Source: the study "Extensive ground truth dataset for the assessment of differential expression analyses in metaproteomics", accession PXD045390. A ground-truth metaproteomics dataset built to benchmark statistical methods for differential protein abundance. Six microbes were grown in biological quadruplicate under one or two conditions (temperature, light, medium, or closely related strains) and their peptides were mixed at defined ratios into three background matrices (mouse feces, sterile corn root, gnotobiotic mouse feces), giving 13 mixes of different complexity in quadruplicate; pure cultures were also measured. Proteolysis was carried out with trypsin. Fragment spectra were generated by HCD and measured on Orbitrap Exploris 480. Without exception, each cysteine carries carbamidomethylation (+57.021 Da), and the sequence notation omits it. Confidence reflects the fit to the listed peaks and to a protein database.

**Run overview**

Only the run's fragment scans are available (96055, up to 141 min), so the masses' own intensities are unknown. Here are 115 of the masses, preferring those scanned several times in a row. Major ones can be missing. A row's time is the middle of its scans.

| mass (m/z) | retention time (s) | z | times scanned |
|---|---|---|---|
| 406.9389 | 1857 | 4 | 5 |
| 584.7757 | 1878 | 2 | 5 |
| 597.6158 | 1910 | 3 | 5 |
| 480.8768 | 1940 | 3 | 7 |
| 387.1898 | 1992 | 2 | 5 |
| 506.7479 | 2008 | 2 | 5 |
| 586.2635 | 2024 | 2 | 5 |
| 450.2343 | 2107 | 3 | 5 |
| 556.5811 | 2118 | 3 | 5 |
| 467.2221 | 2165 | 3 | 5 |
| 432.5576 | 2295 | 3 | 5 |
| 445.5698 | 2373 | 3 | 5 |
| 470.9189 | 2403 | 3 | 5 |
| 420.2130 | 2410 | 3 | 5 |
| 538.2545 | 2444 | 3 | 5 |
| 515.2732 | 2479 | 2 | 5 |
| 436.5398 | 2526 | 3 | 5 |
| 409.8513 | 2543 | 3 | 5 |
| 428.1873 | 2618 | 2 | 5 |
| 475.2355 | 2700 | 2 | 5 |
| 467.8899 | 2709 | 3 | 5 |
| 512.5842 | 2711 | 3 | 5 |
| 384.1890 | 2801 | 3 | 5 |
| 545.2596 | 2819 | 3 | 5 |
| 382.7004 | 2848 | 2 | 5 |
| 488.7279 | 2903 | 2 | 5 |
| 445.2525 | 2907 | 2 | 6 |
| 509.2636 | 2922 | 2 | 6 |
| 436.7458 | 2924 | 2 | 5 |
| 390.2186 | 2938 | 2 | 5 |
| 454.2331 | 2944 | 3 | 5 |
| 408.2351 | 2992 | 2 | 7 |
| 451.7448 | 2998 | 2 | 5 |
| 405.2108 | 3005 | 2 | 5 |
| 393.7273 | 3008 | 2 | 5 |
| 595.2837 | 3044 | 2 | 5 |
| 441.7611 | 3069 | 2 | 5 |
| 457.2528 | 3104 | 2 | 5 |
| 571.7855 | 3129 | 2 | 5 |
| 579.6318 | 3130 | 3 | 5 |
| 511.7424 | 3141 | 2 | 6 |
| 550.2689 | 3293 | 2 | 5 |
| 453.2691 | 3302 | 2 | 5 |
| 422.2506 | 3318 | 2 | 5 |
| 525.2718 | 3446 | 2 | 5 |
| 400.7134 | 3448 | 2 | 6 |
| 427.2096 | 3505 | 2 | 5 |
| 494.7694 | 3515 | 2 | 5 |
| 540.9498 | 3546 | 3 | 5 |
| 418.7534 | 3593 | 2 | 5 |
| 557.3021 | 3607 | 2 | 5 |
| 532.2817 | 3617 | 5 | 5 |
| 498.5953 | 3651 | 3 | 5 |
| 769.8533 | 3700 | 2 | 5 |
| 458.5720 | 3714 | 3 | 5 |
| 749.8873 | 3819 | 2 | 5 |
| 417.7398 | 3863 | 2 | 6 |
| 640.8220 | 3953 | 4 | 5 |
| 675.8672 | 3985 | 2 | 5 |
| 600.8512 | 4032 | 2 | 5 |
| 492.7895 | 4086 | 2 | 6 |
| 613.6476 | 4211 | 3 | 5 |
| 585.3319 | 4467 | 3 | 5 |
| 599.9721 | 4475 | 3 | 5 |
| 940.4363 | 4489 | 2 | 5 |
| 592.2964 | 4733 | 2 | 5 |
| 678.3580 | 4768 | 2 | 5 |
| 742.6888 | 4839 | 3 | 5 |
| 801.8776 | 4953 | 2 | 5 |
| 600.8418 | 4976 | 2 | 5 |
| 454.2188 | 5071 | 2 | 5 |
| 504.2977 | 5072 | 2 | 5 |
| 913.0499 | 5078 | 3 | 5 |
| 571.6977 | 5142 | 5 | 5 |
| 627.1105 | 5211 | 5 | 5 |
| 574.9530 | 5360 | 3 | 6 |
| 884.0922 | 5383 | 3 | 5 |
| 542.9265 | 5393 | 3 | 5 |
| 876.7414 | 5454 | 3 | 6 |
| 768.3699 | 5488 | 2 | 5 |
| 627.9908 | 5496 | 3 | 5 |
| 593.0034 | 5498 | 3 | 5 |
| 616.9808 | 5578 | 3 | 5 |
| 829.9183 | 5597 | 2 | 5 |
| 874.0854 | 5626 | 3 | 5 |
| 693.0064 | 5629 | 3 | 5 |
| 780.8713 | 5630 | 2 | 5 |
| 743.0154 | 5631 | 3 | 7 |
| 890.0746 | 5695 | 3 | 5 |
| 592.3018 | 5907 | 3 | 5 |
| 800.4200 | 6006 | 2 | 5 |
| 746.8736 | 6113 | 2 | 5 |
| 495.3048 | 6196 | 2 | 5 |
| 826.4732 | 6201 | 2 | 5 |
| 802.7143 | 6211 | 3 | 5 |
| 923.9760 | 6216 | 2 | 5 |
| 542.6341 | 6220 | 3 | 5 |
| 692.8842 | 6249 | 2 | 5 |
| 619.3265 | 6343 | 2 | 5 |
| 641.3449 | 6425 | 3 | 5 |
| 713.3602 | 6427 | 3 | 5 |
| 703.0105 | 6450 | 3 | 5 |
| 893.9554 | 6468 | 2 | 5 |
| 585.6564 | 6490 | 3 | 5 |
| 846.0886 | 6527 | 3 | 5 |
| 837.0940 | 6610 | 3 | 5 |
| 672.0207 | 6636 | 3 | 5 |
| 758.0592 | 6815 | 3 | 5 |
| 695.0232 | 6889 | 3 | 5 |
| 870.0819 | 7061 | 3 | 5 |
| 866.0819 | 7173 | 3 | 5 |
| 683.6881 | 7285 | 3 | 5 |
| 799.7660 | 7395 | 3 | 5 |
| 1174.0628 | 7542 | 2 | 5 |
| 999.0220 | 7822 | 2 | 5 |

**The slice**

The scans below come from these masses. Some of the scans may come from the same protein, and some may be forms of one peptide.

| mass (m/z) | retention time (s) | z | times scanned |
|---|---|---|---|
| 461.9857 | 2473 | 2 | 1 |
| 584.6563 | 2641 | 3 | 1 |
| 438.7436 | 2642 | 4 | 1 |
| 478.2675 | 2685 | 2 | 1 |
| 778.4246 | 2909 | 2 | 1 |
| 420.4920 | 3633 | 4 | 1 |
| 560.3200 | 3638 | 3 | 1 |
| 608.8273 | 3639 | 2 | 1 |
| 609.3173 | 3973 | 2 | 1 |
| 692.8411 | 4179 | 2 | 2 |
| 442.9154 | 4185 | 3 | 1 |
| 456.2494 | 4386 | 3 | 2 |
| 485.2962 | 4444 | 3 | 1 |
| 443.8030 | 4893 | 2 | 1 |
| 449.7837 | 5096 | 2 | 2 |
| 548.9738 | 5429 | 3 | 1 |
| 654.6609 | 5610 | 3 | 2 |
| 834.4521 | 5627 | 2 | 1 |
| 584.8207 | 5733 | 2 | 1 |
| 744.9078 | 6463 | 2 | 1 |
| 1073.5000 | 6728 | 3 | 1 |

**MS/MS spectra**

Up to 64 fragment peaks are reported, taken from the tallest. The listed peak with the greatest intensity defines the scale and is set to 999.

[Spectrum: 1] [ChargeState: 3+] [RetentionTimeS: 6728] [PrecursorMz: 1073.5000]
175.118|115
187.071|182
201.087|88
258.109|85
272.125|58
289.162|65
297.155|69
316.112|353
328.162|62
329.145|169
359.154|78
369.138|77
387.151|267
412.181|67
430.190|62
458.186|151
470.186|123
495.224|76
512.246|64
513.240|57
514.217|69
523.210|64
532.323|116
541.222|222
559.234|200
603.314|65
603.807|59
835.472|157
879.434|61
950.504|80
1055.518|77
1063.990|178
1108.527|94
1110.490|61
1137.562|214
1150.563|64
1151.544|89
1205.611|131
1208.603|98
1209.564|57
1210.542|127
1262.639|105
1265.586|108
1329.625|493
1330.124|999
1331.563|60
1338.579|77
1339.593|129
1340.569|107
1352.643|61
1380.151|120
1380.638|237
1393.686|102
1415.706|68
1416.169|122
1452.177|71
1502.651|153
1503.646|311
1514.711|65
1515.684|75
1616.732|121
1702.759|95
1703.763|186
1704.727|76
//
Matched peaks:
175.12,y1 +R
532.32,y4 +PLF
835.47,y7 +TTT
950.50,y8 +D
1205.61,y11 +PGT
603.31,y11++
1262.64,y12 +G
1393.69,y13 +M
1329.63,y24++
1380.15,y25++ +T
1515.68,y28++ +EAA
187.07,b2 +AD
316.11,b3 +E
387.15,b4 +A
458.19,b5 +A
559.23,b6 +T
369.14,b4-H2O
541.22,b6-H2O
359.15,a4
430.19,a5
272.13,int(EAA)
495.22,int(PSYF)
1330.12,y24++ 13C
Putative peptide: ADEAATPSYFSRPSLDDMGPGTDTTTPLFR selected as M+2
Confidence: good, 90%
Alternative assignments: none found
Source protein: UvrABC system protein B (uvrB, Q1MF27, Rhizobium johnstonii)

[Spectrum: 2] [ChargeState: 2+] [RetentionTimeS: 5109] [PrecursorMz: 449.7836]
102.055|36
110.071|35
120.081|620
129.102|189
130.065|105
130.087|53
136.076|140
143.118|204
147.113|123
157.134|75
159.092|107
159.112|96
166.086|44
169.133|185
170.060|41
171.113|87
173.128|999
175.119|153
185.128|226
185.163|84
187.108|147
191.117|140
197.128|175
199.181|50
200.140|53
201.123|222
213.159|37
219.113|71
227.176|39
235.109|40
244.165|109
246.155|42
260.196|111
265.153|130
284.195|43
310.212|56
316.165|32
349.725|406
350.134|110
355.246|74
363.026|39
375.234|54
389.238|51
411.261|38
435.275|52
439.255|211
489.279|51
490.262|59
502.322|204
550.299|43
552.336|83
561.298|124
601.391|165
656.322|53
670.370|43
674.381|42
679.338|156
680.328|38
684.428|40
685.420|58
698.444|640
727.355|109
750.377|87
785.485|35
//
Matched peaks:
147.11,y1 +K
260.20,y2 +I
389.24,y3 +E
502.32,y4 +L
601.39,y5 +V
698.44,y6 +P
349.73,y6++
201.12,b2 +SL
129.10,y1-H2O
130.09,y1-NH3
173.13,a2
310.21,int(LPV)
439.26,int(PVLE)
552.34,int(PVLEI)
102.06,Imm-E
Putative peptide: SLPVLEIK
Confidence: firm, 98%
Alternative assignments: none found
Source protein: 2-oxo acid dehydrogenase subunit E2 (RL3837, Q1MCK3, Rhizobium johnstonii)

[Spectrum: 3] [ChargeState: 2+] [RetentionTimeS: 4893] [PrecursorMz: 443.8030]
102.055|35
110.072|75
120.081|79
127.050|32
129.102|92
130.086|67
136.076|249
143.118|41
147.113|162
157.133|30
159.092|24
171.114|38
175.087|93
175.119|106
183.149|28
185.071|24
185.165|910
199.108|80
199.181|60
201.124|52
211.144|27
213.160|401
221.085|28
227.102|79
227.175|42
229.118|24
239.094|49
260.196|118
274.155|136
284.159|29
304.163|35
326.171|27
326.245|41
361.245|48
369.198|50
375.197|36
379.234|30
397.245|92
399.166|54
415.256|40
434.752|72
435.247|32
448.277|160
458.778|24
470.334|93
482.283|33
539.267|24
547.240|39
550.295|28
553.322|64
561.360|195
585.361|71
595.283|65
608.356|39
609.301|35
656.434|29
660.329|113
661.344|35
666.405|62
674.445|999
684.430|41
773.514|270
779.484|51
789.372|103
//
Matched peaks:
147.11,y1 +K
260.20,y2 +I
361.25,y3 +T
448.28,y4 +S
561.36,y5 +L
674.45,y6 +L
773.51,y7 +V
213.16,b2 +IV
326.25,b3 +L
129.10,y1-H2O
130.09,y1-NH3
656.43,y6-H2O
185.17,a2
199.18,int(LL-CO)
201.12,int(LS)
227.18,int(LL)
415.26,int(LLST)
Putative peptide: IVLLSTIK
Confidence: firm, 99%
Alternative assignments: none found
Source protein: 2-oxo acid dehydrogenase subunit E2 (RL3837, Q1MCK3, Rhizobium johnstonii)

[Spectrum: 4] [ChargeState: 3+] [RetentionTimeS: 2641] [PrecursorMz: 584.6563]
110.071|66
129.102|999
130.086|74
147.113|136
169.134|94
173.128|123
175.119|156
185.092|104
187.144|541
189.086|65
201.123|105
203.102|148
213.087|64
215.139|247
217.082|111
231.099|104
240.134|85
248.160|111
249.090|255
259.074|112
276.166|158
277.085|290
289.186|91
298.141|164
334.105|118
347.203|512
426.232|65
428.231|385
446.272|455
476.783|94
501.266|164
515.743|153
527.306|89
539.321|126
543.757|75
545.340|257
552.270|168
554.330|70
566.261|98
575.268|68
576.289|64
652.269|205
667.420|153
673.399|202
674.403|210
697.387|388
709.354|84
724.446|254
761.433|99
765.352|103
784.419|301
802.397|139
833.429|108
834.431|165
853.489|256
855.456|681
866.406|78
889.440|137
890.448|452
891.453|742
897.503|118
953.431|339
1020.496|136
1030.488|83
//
Matched peaks:
147.11,y1 +K
289.19,y3 +AA
501.27,y5 +PD
855.46,y8 +PEK
428.23,y8++
697.39,y14++
761.43,y15++ +K
231.10,b2 +TE
784.42,b8
897.50,b9 +L
129.10,y1-H2O
130.09,y1-NH3
201.12,y2-NH3
213.09,b2-H2O
203.10,a2
426.23,int(PVTGA)
539.32,int(PVTGAL)
Putative peptide: TEKPVTGALPEKPDAAK
Confidence: good, 90%
Alternative assignments: none found
Source protein: UvrABC system protein B (uvrB, Q1MF27, Rhizobium johnstonii)
Likely co-fragmented peptide: M[Oxidation]EGCQVVATR, charge 2, m/z 583.77; its peaks: y1 175.12, y2 276.17, b2 277.09, b3 334.11, y3 347.20, y4 446.27, y5 545.34, y6 673.40, y7 833.43, y8 890.45

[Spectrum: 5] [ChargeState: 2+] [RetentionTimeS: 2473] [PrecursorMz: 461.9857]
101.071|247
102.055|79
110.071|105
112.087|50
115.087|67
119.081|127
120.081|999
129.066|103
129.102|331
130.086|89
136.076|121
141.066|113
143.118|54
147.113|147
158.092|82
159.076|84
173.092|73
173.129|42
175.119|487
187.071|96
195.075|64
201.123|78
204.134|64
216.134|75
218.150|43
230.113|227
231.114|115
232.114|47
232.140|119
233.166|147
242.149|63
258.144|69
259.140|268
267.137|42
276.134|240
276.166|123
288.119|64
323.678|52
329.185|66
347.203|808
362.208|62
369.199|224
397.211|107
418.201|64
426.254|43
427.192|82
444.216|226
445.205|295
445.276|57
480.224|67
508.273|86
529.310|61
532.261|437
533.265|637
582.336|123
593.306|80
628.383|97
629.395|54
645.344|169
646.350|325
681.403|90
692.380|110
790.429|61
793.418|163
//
Matched peaks: -
Putative peptide: not identified

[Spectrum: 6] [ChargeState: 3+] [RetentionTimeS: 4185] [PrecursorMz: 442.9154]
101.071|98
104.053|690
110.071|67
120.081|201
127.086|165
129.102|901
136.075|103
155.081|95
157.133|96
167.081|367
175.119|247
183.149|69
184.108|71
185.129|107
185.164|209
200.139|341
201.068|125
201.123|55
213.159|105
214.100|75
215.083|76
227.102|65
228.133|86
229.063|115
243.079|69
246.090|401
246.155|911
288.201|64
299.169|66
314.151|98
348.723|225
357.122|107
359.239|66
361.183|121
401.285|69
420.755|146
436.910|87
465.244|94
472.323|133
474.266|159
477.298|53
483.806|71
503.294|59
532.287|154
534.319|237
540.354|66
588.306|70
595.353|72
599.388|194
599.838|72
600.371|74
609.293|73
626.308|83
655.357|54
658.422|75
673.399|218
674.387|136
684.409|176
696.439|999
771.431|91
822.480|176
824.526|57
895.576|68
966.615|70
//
Matched peaks:
175.12,y1 +R
246.16,y2 +A
361.18,y3 +D
474.27,y4 +L
684.41,y6 +PL
420.76,y7++ +R
477.30,y8++ +I
534.32,y9++ +N
599.84,y10++ +M
243.08,b2-NH3
357.12,b3-NH3
626.31,b5-NH3
532.29,b9-H2O++
101.07,a1
436.91,parent-H2O+++
104.05,Imm-M
Putative peptide: QMNIRPLLDAR
Confidence: fair, 65%
Alternative assignments: QMNLRPLLDAR - speculative, 35%
Mass alone cannot separate the I and L versions.
Source protein: 2-oxo acid dehydrogenase subunit E2 (RL3837, Q1MCK3, Rhizobium johnstonii)

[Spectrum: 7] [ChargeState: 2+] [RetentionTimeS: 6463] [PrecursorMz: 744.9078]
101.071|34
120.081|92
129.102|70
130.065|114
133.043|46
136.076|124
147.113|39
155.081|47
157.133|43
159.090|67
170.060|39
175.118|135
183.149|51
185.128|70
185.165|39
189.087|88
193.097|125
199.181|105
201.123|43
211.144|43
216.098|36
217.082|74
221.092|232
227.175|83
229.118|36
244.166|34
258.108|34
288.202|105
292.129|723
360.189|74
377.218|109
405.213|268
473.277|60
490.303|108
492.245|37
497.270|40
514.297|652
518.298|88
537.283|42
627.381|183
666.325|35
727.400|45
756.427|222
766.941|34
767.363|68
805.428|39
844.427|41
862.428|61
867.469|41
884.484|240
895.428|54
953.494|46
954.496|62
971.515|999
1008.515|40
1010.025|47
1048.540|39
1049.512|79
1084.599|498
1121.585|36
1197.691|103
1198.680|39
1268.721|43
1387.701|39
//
Matched peaks:
175.12,y1 +R
288.20,y2 +L
514.30,y4 +PE
627.38,y5 +I
756.43,y6 +E
884.48,y7 +Q
971.52,y8 +S
1084.60,y9 +L
1197.69,y10 +L
1268.72,y11 +A
221.09,b2 +GY
292.13,b3 +A
405.21,b4 +L
518.30,b5 +L
862.43,b8 +SQE
497.27,y4-NH3
953.49,y8-H2O
954.50,y8-NH3
844.43,b8-H2O
193.10,a2
377.22,a4
490.30,a5
157.13,int(AL-CO)
183.15,int(IP-CO)
185.13,int(AL)
199.18,int(LL-CO)
201.12,int(LS)
211.14,int(IP)
216.10,int(SQ)
227.18,int(LL)
258.11,int(QE)
101.07,Imm-Q
136.08,Imm-Y
Putative peptide: GYALLSQEIPELR
Confidence: firm, 99%
Alternative assignments: none found
Source protein: 2-oxo acid dehydrogenase subunit E2 (RL3837, Q1MCK3, Rhizobium johnstonii)
Likely co-fragmented peptide: SEGNFVTIHELLQTETFGGR, charge 3, m/z 745.71; its peaks: b2 217.08, y6 666.33, y7 767.36, y8 895.43, y9 1008.52, y12 1387.70

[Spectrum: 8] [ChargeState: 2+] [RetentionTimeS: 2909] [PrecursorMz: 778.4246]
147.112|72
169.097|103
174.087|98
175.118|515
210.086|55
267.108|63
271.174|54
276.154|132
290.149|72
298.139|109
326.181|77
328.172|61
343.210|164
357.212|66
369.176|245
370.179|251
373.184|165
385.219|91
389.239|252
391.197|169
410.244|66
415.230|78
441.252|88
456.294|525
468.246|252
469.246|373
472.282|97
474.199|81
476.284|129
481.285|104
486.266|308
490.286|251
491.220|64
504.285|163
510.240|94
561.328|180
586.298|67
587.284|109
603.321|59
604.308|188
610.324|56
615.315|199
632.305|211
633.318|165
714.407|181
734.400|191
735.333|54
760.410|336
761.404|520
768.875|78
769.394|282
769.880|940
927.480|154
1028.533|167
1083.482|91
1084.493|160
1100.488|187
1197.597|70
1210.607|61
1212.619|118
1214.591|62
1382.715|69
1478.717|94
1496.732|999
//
Matched peaks: -
Putative peptide: not identified

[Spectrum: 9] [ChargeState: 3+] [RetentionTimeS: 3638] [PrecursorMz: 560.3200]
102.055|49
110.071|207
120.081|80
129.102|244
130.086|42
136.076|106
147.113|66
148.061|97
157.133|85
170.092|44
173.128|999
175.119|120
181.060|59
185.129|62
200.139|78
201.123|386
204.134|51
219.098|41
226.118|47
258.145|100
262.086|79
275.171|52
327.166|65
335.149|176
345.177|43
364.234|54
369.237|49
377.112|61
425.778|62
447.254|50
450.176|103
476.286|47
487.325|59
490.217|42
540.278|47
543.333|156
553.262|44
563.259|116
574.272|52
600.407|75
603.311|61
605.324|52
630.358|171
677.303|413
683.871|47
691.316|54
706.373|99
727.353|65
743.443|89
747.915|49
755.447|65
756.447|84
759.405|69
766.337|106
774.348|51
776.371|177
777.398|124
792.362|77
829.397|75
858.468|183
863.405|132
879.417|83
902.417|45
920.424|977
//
Matched peaks:
147.11,y1 +K
204.13,y2 +G
275.17,y3 +A
487.33,y5 +LV
600.41,y6 +I
369.24,y7++ +H
425.78,y8++ +I
683.87,y13++
747.92,y14++ +K
185.13,b2 +IA
829.40,b8
540.28,b10++ +IH
129.10,y1-H2O
130.09,y1-NH3
258.15,y3-NH3
157.13,a2
110.07,Imm-H
Putative peptide: IAKDQASDIHILVAGK
Confidence: good, 90%
Alternative assignments: none found
Source protein: Electron transfer flavoprotein subunit alpha (A4U53_17430, A0A179BVX0, Rhizobium leguminosarum)
Likely co-fragmented peptide: SLGSVNLDCR, charge 2, m/z 560.78; its peaks: y1 175.12, b2 201.12, y2 335.15, b4 345.18, y3 450.18, y4 563.26, y5 677.30, y6 776.37, y7 863.41, y8 920.42

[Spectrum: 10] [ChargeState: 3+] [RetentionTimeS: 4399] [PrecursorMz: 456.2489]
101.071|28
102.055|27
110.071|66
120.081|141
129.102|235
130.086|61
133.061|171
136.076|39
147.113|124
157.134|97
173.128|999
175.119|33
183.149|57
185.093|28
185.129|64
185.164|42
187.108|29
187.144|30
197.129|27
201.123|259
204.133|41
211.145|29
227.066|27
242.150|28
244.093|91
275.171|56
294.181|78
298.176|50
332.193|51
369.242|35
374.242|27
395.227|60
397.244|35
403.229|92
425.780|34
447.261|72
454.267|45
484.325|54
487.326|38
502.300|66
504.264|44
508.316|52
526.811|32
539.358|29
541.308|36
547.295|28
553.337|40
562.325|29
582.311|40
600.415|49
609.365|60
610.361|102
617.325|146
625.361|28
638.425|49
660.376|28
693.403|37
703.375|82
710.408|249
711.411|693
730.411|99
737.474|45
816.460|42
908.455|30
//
Against scan 9, this peptide measures about 312.21 Da lighter. Recurring here: scan 9's y1, y2, y3, y5, y6, y7++ and y8++.
Matched peaks:
147.11,y1 +K
204.13,y2 +G
275.17,y3 +A
374.24,y4 +V
487.33,y5 +L
600.42,y6 +I
737.47,y7 +H
369.24,y7++
425.78,y8++ +I
526.81,y10++ +SD
562.33,y11++ +A
244.09,b2 +DQ
582.31,b11++
129.10,y1-H2O
130.09,y1-NH3
187.11,y2-NH3
227.07,b2-NH3
101.07,Imm-Q
110.07,Imm-H
Putative peptide: DQASDIHILVAGK
Confidence: good, 90%
Alternative assignments: none found
Source protein: Electron transfer flavoprotein subunit alpha (A4U53_17430, A0A179BVX0, Rhizobium leguminosarum)
Likely co-fragmented peptide: IKPSLVLDVAGQK, charge 3, m/z 456.61; its peaks: y3 332.19, y4 403.23, y5 502.30, b5 539.36, y6 617.33, b6 638.43, y7 730.41

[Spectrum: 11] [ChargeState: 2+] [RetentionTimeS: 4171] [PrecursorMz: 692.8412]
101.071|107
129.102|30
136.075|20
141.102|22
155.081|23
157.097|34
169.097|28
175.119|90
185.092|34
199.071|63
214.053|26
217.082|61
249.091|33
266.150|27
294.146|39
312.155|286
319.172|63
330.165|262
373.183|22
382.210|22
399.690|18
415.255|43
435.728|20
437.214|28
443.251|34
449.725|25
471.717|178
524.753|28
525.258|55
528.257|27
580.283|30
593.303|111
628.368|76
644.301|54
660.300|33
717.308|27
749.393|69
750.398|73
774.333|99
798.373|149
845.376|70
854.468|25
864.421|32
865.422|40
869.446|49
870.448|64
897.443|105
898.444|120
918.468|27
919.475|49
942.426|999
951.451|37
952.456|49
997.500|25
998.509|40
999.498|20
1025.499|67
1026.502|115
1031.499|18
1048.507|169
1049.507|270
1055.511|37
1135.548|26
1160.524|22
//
Matched peaks:
175.12,y1 +R
319.17,y3 +GS
660.30,y6 +PED
717.31,y7 +G
774.33,y8 +G
845.38,y9 +A
942.43,y10 +P
471.72,y10++
1055.51,y11 +L
528.26,y11++
217.08,b2 +ES
330.17,b3 +L
443.25,b4 +L
199.07,b2-H2O
312.16,b3-H2O
415.26,a4
141.10,int(PA-CO)
155.08,int(GP)
169.10,int(PA)
Putative peptide: ESLLPAGGPEDGSR
Confidence: firm, 99%
Alternative assignments: none found
Source protein: UvrABC system protein B (uvrB, Q1MF27, Rhizobium johnstonii)
Likely co-fragmented peptide: TDRPSSPGVQPSDGVGVFDR, charge 3, m/z 691.67; its peaks: b3 373.18, y3 437.21, y5 593.30, b6 644.30, y7 749.39, b8 798.37, y8 864.42, b9 897.44, y9 951.45, b10 1025.50, y10 1048.51

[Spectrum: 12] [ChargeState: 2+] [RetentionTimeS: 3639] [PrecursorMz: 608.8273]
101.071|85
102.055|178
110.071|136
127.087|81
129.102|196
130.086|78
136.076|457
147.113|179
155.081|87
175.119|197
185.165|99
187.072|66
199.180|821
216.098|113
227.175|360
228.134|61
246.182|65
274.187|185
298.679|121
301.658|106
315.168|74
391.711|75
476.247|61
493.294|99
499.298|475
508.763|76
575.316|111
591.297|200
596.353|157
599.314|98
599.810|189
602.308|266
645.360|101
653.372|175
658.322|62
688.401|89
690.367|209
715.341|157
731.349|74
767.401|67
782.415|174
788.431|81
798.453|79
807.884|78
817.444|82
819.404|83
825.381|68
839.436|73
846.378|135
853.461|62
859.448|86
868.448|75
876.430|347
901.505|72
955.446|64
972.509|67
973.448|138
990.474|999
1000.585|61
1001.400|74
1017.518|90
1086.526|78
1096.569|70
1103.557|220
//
Matched peaks:
147.11,y1 +K
246.18,y2 +V
591.30,y5 +TDE
690.37,y6 +V
819.40,y7 +E
876.43,y8 +G
990.47,y9 +N
1103.56,y10 +L
227.18,b2 +IL
129.10,y1-H2O
130.09,y1-NH3
973.45,y9-NH3
1086.53,y10-NH3
199.18,a2
187.07,int(GE)
228.13,int(LN)
102.06,Imm-E
Putative peptide: ILNGEVTDEVK
Confidence: firm, 99%
Alternative assignments: none found
Source protein: 2-oxo acid dehydrogenase subunit E2 (RL3837, Q1MCK3, Rhizobium johnstonii)
Likely co-fragmented peptide: QAAEEIVSDVR, charge 2, m/z 608.81; its peaks: y1 175.12, y2 274.19, y4 476.25, y5 575.32, y6 688.40, y7 817.44, y9 1017.52

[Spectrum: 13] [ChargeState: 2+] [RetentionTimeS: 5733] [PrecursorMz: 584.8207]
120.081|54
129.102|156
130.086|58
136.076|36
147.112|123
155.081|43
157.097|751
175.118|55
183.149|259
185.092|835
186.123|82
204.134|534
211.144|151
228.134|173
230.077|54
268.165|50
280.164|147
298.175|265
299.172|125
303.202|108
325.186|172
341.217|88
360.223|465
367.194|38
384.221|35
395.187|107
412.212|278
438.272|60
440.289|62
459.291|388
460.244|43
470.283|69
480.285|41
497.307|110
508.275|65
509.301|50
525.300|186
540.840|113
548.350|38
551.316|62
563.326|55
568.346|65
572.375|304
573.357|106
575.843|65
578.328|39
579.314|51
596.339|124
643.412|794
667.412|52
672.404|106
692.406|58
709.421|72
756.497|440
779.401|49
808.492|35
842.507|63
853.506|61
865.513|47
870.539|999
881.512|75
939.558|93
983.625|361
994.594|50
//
Matched peaks:
175.12,y1 +R
460.24,y4 +GLD
672.40,y6 +VL
842.51,y8 +GL
939.56,y9 +P
470.28,y9++
230.08,b2 +DN
Putative peptide: DNPGLVLGLDR
Confidence: good, 90%
Alternative assignments: none found
Source protein: glutathione-specific gamma-glutamylcyclotransferase (RL4334, Q1MB62, Rhizobium johnstonii)
Likely co-fragmented peptide: SPINLAIVGVGK, charge 2, m/z 584.36; its peaks: y1 147.11, b2 185.09, y2 204.13, b3 298.18, y3 303.20, y4 360.22, y5 459.29, b5 525.30, y6 572.38, b6 596.34, y7 643.41, b7 709.42, y8 756.50, b8 808.49, b9 865.51, y9 870.54, y10 983.63

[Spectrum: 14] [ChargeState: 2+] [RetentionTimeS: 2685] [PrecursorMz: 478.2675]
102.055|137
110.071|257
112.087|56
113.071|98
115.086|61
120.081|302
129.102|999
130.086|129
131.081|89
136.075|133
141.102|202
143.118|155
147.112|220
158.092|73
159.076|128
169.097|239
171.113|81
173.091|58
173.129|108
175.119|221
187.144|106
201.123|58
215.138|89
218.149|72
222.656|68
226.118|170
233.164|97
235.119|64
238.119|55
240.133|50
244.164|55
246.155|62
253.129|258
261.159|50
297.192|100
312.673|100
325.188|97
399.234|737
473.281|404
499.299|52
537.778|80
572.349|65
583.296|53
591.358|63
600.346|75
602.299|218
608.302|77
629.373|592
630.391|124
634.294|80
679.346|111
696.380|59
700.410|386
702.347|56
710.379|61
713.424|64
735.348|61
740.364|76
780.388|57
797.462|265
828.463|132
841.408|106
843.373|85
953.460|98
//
Matched peaks:
175.12,y1 +R
246.16,y2 +A
473.28,y5 +GIG
700.41,y7 +NI
797.46,y8 +P
399.23,y8++
159.08,b2 +AS
710.38,b8
158.09,y1-NH3
238.12,b3-H2O
131.08,a2
325.19,int(PNI)
112.09,Imm-R-NH3
Putative peptide: ASPNIGIGAR
Confidence: fair, 70%
Alternative assignments: none of these - speculative, 30%
Source protein: Lytic murein transglycosylase (ELI03_05220, A0A4Q8YEC4, Rhizobium leguminosarum), if the peptide is right

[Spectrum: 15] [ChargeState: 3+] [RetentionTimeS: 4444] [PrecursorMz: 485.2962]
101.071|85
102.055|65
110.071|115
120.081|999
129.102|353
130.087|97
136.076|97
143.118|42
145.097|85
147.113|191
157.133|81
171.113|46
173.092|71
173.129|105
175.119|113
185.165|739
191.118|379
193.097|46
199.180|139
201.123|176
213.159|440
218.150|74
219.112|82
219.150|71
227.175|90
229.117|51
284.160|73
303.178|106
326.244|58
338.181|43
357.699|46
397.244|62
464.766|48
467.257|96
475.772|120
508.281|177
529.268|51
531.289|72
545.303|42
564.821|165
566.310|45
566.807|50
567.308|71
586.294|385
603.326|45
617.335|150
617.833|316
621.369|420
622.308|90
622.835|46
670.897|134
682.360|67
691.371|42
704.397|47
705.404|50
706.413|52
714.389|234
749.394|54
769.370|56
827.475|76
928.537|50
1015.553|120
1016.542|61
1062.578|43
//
Compared with scan 3, this peptide measures about 567.28 Da heavier. Shared peaks include scan 3's b2 and b3. Moved by the same mass: that scan's y1 to 714.39 (y6 here), y2 to 827.48 (y7 here), y4 to 1015.55 (y9 here).
Matched peaks:
175.12,y1 +R
303.18,y2 +Q
529.27,y4 +PE
586.29,y5 +G
714.39,y6 +K
357.70,y6++
827.48,y7 +I
464.77,y8++ +T
1015.55,y9 +S
508.28,y9++
564.82,y10++ +L
621.37,y11++ +L
670.90,y12++ +V
213.16,b2 +IV
326.24,b3 +L
185.17,a2
101.07,Imm-Q
102.06,Imm-E
Putative peptide: IVLLSTIKGPEQR
Confidence: firm, 99%
Alternative assignments: none found
Source protein: 2-oxo acid dehydrogenase subunit E2 (RL3837, Q1MCK3, Rhizobium johnstonii)

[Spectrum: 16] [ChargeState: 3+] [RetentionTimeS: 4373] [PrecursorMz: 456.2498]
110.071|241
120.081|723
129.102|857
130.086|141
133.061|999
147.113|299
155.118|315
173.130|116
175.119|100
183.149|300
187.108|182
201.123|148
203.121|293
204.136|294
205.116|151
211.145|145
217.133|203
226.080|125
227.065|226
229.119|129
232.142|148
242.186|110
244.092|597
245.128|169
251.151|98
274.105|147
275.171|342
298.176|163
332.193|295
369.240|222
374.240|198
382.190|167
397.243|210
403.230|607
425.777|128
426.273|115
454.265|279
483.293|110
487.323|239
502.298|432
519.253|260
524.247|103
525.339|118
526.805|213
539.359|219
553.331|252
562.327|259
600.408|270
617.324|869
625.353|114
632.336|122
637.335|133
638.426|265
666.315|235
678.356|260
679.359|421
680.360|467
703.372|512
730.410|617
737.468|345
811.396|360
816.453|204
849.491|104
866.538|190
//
Same precursor as scan 10 and at about the same time. Recurring here: scan 10's y4, y5, y6, y7, y7++, y8++, y10++ and y11++.
Matched peaks:
147.11,y1 +K
204.14,y2 +G
275.17,y3 +A
374.24,y4 +V
487.32,y5 +L
600.41,y6 +I
737.47,y7 +H
369.24,y7++
425.78,y8++ +I
483.29,y9++ +D
526.81,y10++ +S
562.33,y11++ +A
244.09,b2 +DQ
129.10,y1-H2O
130.09,y1-NH3
187.11,y2-NH3
226.08,b2-H2O
227.07,b2-NH3
274.11,int(ASD)
110.07,Imm-H
Putative peptide: DQASDIHILVAGK
Confidence: firm, 99%
Alternative assignments: none found
Source protein: Electron transfer flavoprotein subunit alpha (A4U53_17430, A0A179BVX0, Rhizobium leguminosarum)
Likely co-fragmented peptide: IKPSLVLDVAGQK, charge 3, m/z 456.61; its peaks: b2 242.19, y3 332.19, y4 403.23, b4 426.27, y5 502.30, b5 539.36, y6 617.32, b6 638.43, y7 730.41, b8 866.54

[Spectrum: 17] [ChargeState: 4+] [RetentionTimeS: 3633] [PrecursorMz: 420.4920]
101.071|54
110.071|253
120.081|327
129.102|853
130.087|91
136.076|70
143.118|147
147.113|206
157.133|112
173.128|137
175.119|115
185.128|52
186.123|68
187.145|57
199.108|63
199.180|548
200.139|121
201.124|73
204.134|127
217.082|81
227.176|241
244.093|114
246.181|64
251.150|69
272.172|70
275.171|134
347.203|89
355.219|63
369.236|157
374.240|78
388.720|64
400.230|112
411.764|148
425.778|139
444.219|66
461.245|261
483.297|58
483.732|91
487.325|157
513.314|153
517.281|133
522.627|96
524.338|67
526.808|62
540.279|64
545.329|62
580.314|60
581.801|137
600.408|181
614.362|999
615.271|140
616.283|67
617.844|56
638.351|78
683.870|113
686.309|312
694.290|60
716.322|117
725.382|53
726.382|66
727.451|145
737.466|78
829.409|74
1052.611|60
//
Same neutral mass as scan 9, in a different charge state and at about the same time. The peaks in common include scan 9's y1, y2, y3, y5, y6, y7++, y8++ and y13++.
Matched peaks:
147.11,y1 +K
204.13,y2 +G
275.17,y3 +A
374.24,y4 +V
487.33,y5 +L
600.41,y6 +I
737.47,y7 +H
369.24,y7++
425.78,y8++ +I
483.30,y9++ +D
1052.61,y10 +S
526.81,y10++
683.87,y13++ +DQA
522.63,y15+++ +AK
185.13,b2 +IA
829.41,b8
540.28,b10++ +IH
129.10,y1-H2O
130.09,y1-NH3
186.12,y2-H2O
617.84,y12-NH3++
157.13,a2
101.07,Imm-Q
110.07,Imm-H
Putative peptide: IAKDQASDIHILVAGK
Confidence: firm, 99%
Alternative assignments: none found
Source protein: Electron transfer flavoprotein subunit alpha (A4U53_17430, A0A179BVX0, Rhizobium leguminosarum)
Likely co-fragmented peptide: LLTIQPR, charge 2, m/z 420.77; its peaks: y1 175.12, b2 227.18, y2 272.17, y3 400.23, y4 513.31, y5 614.36, y6 727.45

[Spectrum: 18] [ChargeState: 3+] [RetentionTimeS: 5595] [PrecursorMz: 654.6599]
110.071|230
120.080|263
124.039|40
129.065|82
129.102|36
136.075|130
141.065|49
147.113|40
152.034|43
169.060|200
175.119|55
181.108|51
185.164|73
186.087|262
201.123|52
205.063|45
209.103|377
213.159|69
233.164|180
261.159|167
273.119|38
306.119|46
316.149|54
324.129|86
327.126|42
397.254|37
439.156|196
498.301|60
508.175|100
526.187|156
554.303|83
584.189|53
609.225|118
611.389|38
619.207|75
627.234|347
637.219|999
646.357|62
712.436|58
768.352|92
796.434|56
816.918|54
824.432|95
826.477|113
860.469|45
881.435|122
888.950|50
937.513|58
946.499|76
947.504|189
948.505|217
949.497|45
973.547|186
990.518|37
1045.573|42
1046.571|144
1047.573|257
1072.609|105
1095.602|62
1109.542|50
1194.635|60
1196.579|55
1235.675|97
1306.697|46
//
Matched peaks:
147.11,y1 +K
397.25,y3 +HL
498.30,y4 +T
611.39,y5 +L
712.44,y6 +T
826.48,y7 +N
973.55,y8 +F
1072.61,y9 +V
1235.68,y10 +Y
1306.70,y11 +A
816.92,y14++ +PND
888.95,y16++ +SG
186.09,b2 +GQ
273.12,b3 +S
129.10,y1-H2O
169.06,b2-NH3
110.07,Imm-H
120.08,Imm-F
136.08,Imm-Y
Putative peptide: GQSGPNDAYVFNTLTHLK
Confidence: firm, 99%
Alternative assignments: none found
Source protein: glutathione-specific gamma-glutamylcyclotransferase (RL4334, Q1MB62, Rhizobium johnstonii)
Likely co-fragmented peptide: ISDILDSVYER, charge 2, m/z 655.33; its peaks: y1 175.12, b2 201.12, b3 316.15, y6 768.35, y7 881.44, y9 1109.54, y10 1196.58

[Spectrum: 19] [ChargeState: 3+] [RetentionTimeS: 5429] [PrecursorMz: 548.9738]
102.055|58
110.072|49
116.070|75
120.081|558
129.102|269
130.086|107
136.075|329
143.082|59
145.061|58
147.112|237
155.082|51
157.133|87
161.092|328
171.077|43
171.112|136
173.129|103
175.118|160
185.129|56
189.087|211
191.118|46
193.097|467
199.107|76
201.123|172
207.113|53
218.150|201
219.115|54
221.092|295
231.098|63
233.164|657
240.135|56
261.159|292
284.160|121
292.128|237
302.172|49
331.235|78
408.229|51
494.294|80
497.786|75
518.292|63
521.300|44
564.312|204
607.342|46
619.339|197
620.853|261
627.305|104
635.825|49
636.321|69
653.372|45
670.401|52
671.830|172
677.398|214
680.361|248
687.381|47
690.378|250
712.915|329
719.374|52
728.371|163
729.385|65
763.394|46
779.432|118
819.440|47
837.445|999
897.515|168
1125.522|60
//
Compared with scan 7, the neutral mass is about 156.10 Da heavier. Recurring here: that scan's b2, b3, b5 and y1. Shifted by that mass: scan 7's y4 to 670.40 (y5 here).
Matched peaks:
175.12,y1 +R
670.40,y5
564.31,y9++
620.85,y10++ +L
677.40,y11++ +L
712.92,y12++ +A
221.09,b2 +GY
292.13,b3 +A
518.29,b5 +LL
653.37,y5-NH3
193.10,a2
102.06,Imm-E
136.08,Imm-Y
Putative peptide: GYALLSQEIPELRR
Confidence: good, 90%
Alternative assignments: none found
Source protein: 2-oxo acid dehydrogenase subunit E2 (RL3837, Q1MCK3, Rhizobium johnstonii)
Likely co-fragmented peptide: FIFATTEIR, charge 2, m/z 549.30; its peaks: b2 261.16, b3 408.23, y5 619.34, y6 690.38, y7 837.45

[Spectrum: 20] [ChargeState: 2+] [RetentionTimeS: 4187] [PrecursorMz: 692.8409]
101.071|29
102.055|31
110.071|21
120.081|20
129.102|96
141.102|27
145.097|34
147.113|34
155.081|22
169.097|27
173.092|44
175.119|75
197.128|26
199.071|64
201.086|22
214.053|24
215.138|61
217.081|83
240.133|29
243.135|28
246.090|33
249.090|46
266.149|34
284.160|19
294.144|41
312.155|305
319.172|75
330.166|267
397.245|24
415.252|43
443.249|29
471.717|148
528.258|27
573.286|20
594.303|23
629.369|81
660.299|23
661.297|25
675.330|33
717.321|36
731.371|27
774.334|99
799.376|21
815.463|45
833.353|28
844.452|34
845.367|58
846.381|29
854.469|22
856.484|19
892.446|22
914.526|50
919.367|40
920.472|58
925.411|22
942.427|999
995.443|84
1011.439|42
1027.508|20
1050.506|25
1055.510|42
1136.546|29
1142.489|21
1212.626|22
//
Same precursor as scan 11 and at about the same time. The peaks in common include that scan's y6, y7, y8, y9, y10, y10++, y11 and y11++.
Matched peaks:
175.12,y1 +R
319.17,y3 +GS
660.30,y6 +PED
717.32,y7 +G
774.33,y8 +G
845.37,y9 +A
942.43,y10 +P
471.72,y10++
1055.51,y11 +L
528.26,y11++
217.08,b2 +ES
330.17,b3 +L
443.25,b4 +L
199.07,b2-H2O
312.16,b3-H2O
102.06,a1
415.25,a4
141.10,int(PA-CO)
155.08,int(GP)
169.10,int(PA)
Putative peptide: ESLLPAGGPEDGSR
Confidence: firm, 99%
Alternative assignments: none found
Source protein: UvrABC system protein B (uvrB, Q1MF27, Rhizobium johnstonii)

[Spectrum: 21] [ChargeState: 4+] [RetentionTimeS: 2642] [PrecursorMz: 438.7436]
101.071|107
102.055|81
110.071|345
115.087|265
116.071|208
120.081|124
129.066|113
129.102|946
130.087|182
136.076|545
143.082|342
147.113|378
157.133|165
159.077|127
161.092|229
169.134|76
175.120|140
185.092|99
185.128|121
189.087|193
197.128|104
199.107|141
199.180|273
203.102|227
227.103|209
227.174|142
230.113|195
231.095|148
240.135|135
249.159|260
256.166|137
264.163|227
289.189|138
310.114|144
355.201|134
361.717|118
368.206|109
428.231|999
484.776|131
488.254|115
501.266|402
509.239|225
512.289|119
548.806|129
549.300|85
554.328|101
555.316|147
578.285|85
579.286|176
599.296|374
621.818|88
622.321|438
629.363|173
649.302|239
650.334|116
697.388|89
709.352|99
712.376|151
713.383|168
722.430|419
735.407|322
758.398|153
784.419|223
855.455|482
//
Same neutral mass as scan 4, in a different charge state and at about the same time. The peaks in common include scan 4's b2, b8, y1, y3, y5, y8, y8++ and y14++.
Matched peaks:
147.11,y1 +K
289.19,y3 +AA
501.27,y5 +PD
629.36,y6 +K
758.40,y7 +E
855.46,y8 +P
428.23,y8++
484.78,y9++ +L
548.81,y11++ +GA
697.39,y14++ +PVT
231.10,b2 +TE
555.32,b5 +KPV
713.38,b7 +TG
784.42,b8 +A
129.10,y1-H2O
130.09,y1-NH3
203.10,a2
230.11,int(TGA)
102.06,Imm-E
Putative peptide: TEKPVTGALPEKPDAAK
Confidence: firm, 99%
Alternative assignments: none found
Source protein: UvrABC system protein B (uvrB, Q1MF27, Rhizobium johnstonii)
Likely co-fragmented peptide: AALLQM[Oxidation]SK, charge 2, m/z 439.24; its peaks: b2 143.08, b3 256.17, y4 509.24, y5 622.32, y6 735.41

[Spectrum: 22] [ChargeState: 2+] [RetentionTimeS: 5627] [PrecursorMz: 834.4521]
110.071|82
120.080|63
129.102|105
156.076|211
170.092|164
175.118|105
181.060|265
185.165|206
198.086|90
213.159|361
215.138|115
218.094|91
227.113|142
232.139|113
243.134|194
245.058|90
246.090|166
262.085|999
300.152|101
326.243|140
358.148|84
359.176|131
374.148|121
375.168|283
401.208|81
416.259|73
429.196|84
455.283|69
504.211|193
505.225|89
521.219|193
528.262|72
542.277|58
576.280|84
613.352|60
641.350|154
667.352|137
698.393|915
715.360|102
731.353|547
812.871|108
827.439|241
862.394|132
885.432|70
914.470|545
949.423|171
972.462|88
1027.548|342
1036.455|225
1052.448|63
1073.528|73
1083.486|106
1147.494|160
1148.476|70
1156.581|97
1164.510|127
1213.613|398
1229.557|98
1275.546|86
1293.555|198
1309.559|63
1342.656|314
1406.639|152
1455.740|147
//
Matched peaks:
175.12,y1 +R
232.14,y2 +G
416.26,y4 +AL
698.39,y7 +PGQ
827.44,y8 +E
914.47,y9 +S
1027.55,y10 +L
1156.58,y11 +E
1213.61,y12 +G
1342.66,y13 +E
1455.74,y14 +L
213.16,b2 +LV
326.24,b3 +L
455.28,b4 +E
641.35,b6 +GE
185.17,a2
613.35,a6
300.15,int(LEG)
429.20,int(LEGE)
Putative peptide: LVLEGELSEPGQALGR
Confidence: firm, 99%
Alternative assignments: none found
Source protein: Transmembrane protein (RL1152, Q1MK59, Rhizobium johnstonii)
Likely co-fragmented peptide: NM[Oxidation]IEQSSMPIFM[Oxidation]AH, charge 2, m/z 834.36; its peaks: y1 156.08, y2 227.11, b2 262.09, y3 374.15, b3 375.17, b4 504.21, y4 521.22, y6 731.35, y7 862.39, y8 949.42, y9 1036.46, y10 1164.51, y11 1293.56, y12 1406.64

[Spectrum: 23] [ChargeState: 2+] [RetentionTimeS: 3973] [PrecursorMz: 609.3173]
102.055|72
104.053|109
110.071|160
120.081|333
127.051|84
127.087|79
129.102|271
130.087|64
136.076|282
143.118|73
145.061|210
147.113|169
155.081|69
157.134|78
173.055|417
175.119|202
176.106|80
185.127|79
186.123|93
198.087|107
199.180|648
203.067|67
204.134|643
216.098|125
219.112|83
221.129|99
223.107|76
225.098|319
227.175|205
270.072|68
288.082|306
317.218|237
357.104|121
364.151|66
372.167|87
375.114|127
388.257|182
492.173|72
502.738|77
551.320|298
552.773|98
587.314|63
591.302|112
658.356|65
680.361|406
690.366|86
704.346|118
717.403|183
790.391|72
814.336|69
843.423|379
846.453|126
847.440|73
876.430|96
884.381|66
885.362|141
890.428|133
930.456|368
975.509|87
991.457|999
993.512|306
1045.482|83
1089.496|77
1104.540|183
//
Against scan 12, this peptide measures about 0.98 Da heavier. Shared peaks include scan 12's b2, y1, y5, y6 and y8. Shifted by that mass: that scan's y9 to 991.46, y10 to 1104.54.
Matched peaks:
147.11,y1 +K
591.30,y5
690.37,y6 +V
876.43,y8 +GE
991.46,y9 +N[Deamidated]
1104.54,y10 +L
552.77,y10++
227.18,b2 +IL
129.10,y1-H2O
130.09,y1-NH3
199.18,a2
102.06,Imm-E
Putative peptide: ILN[Deamidated]GEVTDEVK
Confidence: firm, 99%
Alternative assignments: none found
Source protein: 2-oxo acid dehydrogenase subunit E2 (RL3837, Q1MCK3, Rhizobium johnstonii)

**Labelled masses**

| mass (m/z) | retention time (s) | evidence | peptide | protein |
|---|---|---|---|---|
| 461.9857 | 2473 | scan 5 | no label | - |
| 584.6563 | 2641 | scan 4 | TEKPVTGALPEKPDAAK | uvrB |
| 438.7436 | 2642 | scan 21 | TEKPVTGALPEKPDAAK | uvrB |
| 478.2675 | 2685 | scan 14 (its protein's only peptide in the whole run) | ASPNIGIGAR (uncertain) | Lytic murein transglycosylase (A0A4Q8YEC4), if the peptide is right (rests on one peptide) |
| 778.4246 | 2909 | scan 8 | no label | - |
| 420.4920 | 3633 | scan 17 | IAKDQASDIHILVAGK | Electron transfer flavoprotein subunit alpha (A0A179BVX0) |
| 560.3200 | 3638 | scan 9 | IAKDQASDIHILVAGK | Electron transfer flavoprotein subunit alpha (A0A179BVX0) |
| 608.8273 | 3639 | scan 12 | ILNGEVTDEVK | 2-oxo acid dehydrogenase subunit E2 (Q1MCK3) |
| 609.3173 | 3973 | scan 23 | ILN[Deamidated]GEVTDEVK | 2-oxo acid dehydrogenase subunit E2 (Q1MCK3) |
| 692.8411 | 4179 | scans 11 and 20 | ESLLPAGGPEDGSR | uvrB |
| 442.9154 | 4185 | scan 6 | QMNIRPLLDAR (I or L uncertain) | 2-oxo acid dehydrogenase subunit E2 (Q1MCK3) |
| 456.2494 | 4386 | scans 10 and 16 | DQASDIHILVAGK | Electron transfer flavoprotein subunit alpha (A0A179BVX0) |
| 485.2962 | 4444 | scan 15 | IVLLSTIKGPEQR | 2-oxo acid dehydrogenase subunit E2 (Q1MCK3) |
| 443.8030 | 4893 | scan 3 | IVLLSTIK | 2-oxo acid dehydrogenase subunit E2 (Q1MCK3) |
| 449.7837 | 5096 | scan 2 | SLPVLEIK | 2-oxo acid dehydrogenase subunit E2 (Q1MCK3) |
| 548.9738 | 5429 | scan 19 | GYALLSQEIPELRR | 2-oxo acid dehydrogenase subunit E2 (Q1MCK3) |
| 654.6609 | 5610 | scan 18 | GQSGPNDAYVFNTLTHLK | glutathione-specific gamma-glutamylcyclotransferase (Q1MB62) |
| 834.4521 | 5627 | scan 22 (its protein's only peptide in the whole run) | LVLEGELSEPGQALGR | Transmembrane protein (Q1MK59) (rests on one peptide) |
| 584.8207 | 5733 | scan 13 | DNPGLVLGLDR | glutathione-specific gamma-glutamylcyclotransferase (Q1MB62) |
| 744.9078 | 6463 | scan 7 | GYALLSQEIPELR | 2-oxo acid dehydrogenase subunit E2 (Q1MCK3) |
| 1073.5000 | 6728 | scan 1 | ADEAATPSYFSRPSLDDMGPGTDTTTPLFR selected as M+2 | uvrB |

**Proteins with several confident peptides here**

- Scans 1, 4, 11, 20 and 21: 3 peptides of UvrABC system protein B (uvrB, Q1MF27, Rhizobium johnstonii). These scans cover residues 854-867, 879-908 and 941-957 of its 1009 residues.
- Scans 2, 3, 6, 7, 12, 15, 19 and 23: 7 peptides of 2-oxo acid dehydrogenase subunit E2 (RL3837, Q1MCK3, Rhizobium johnstonii). These scans cover residues 33-43, 59-72, 103-115, 129-136 and 233-243 of its 261 residues.
- Scans 9, 10, 16 and 17: 2 peptides of Electron transfer flavoprotein subunit alpha (A4U53_17430, A0A179BVX0, Rhizobium leguminosarum). These scans cover residues 28-43 of its 312 residues.
- Scans 13 and 18: 2 peptides of glutathione-specific gamma-glutamylcyclotransferase (RL4334, Q1MB62, Rhizobium johnstonii). These scans cover residues 59-69 and 149-166 of its 188 residues.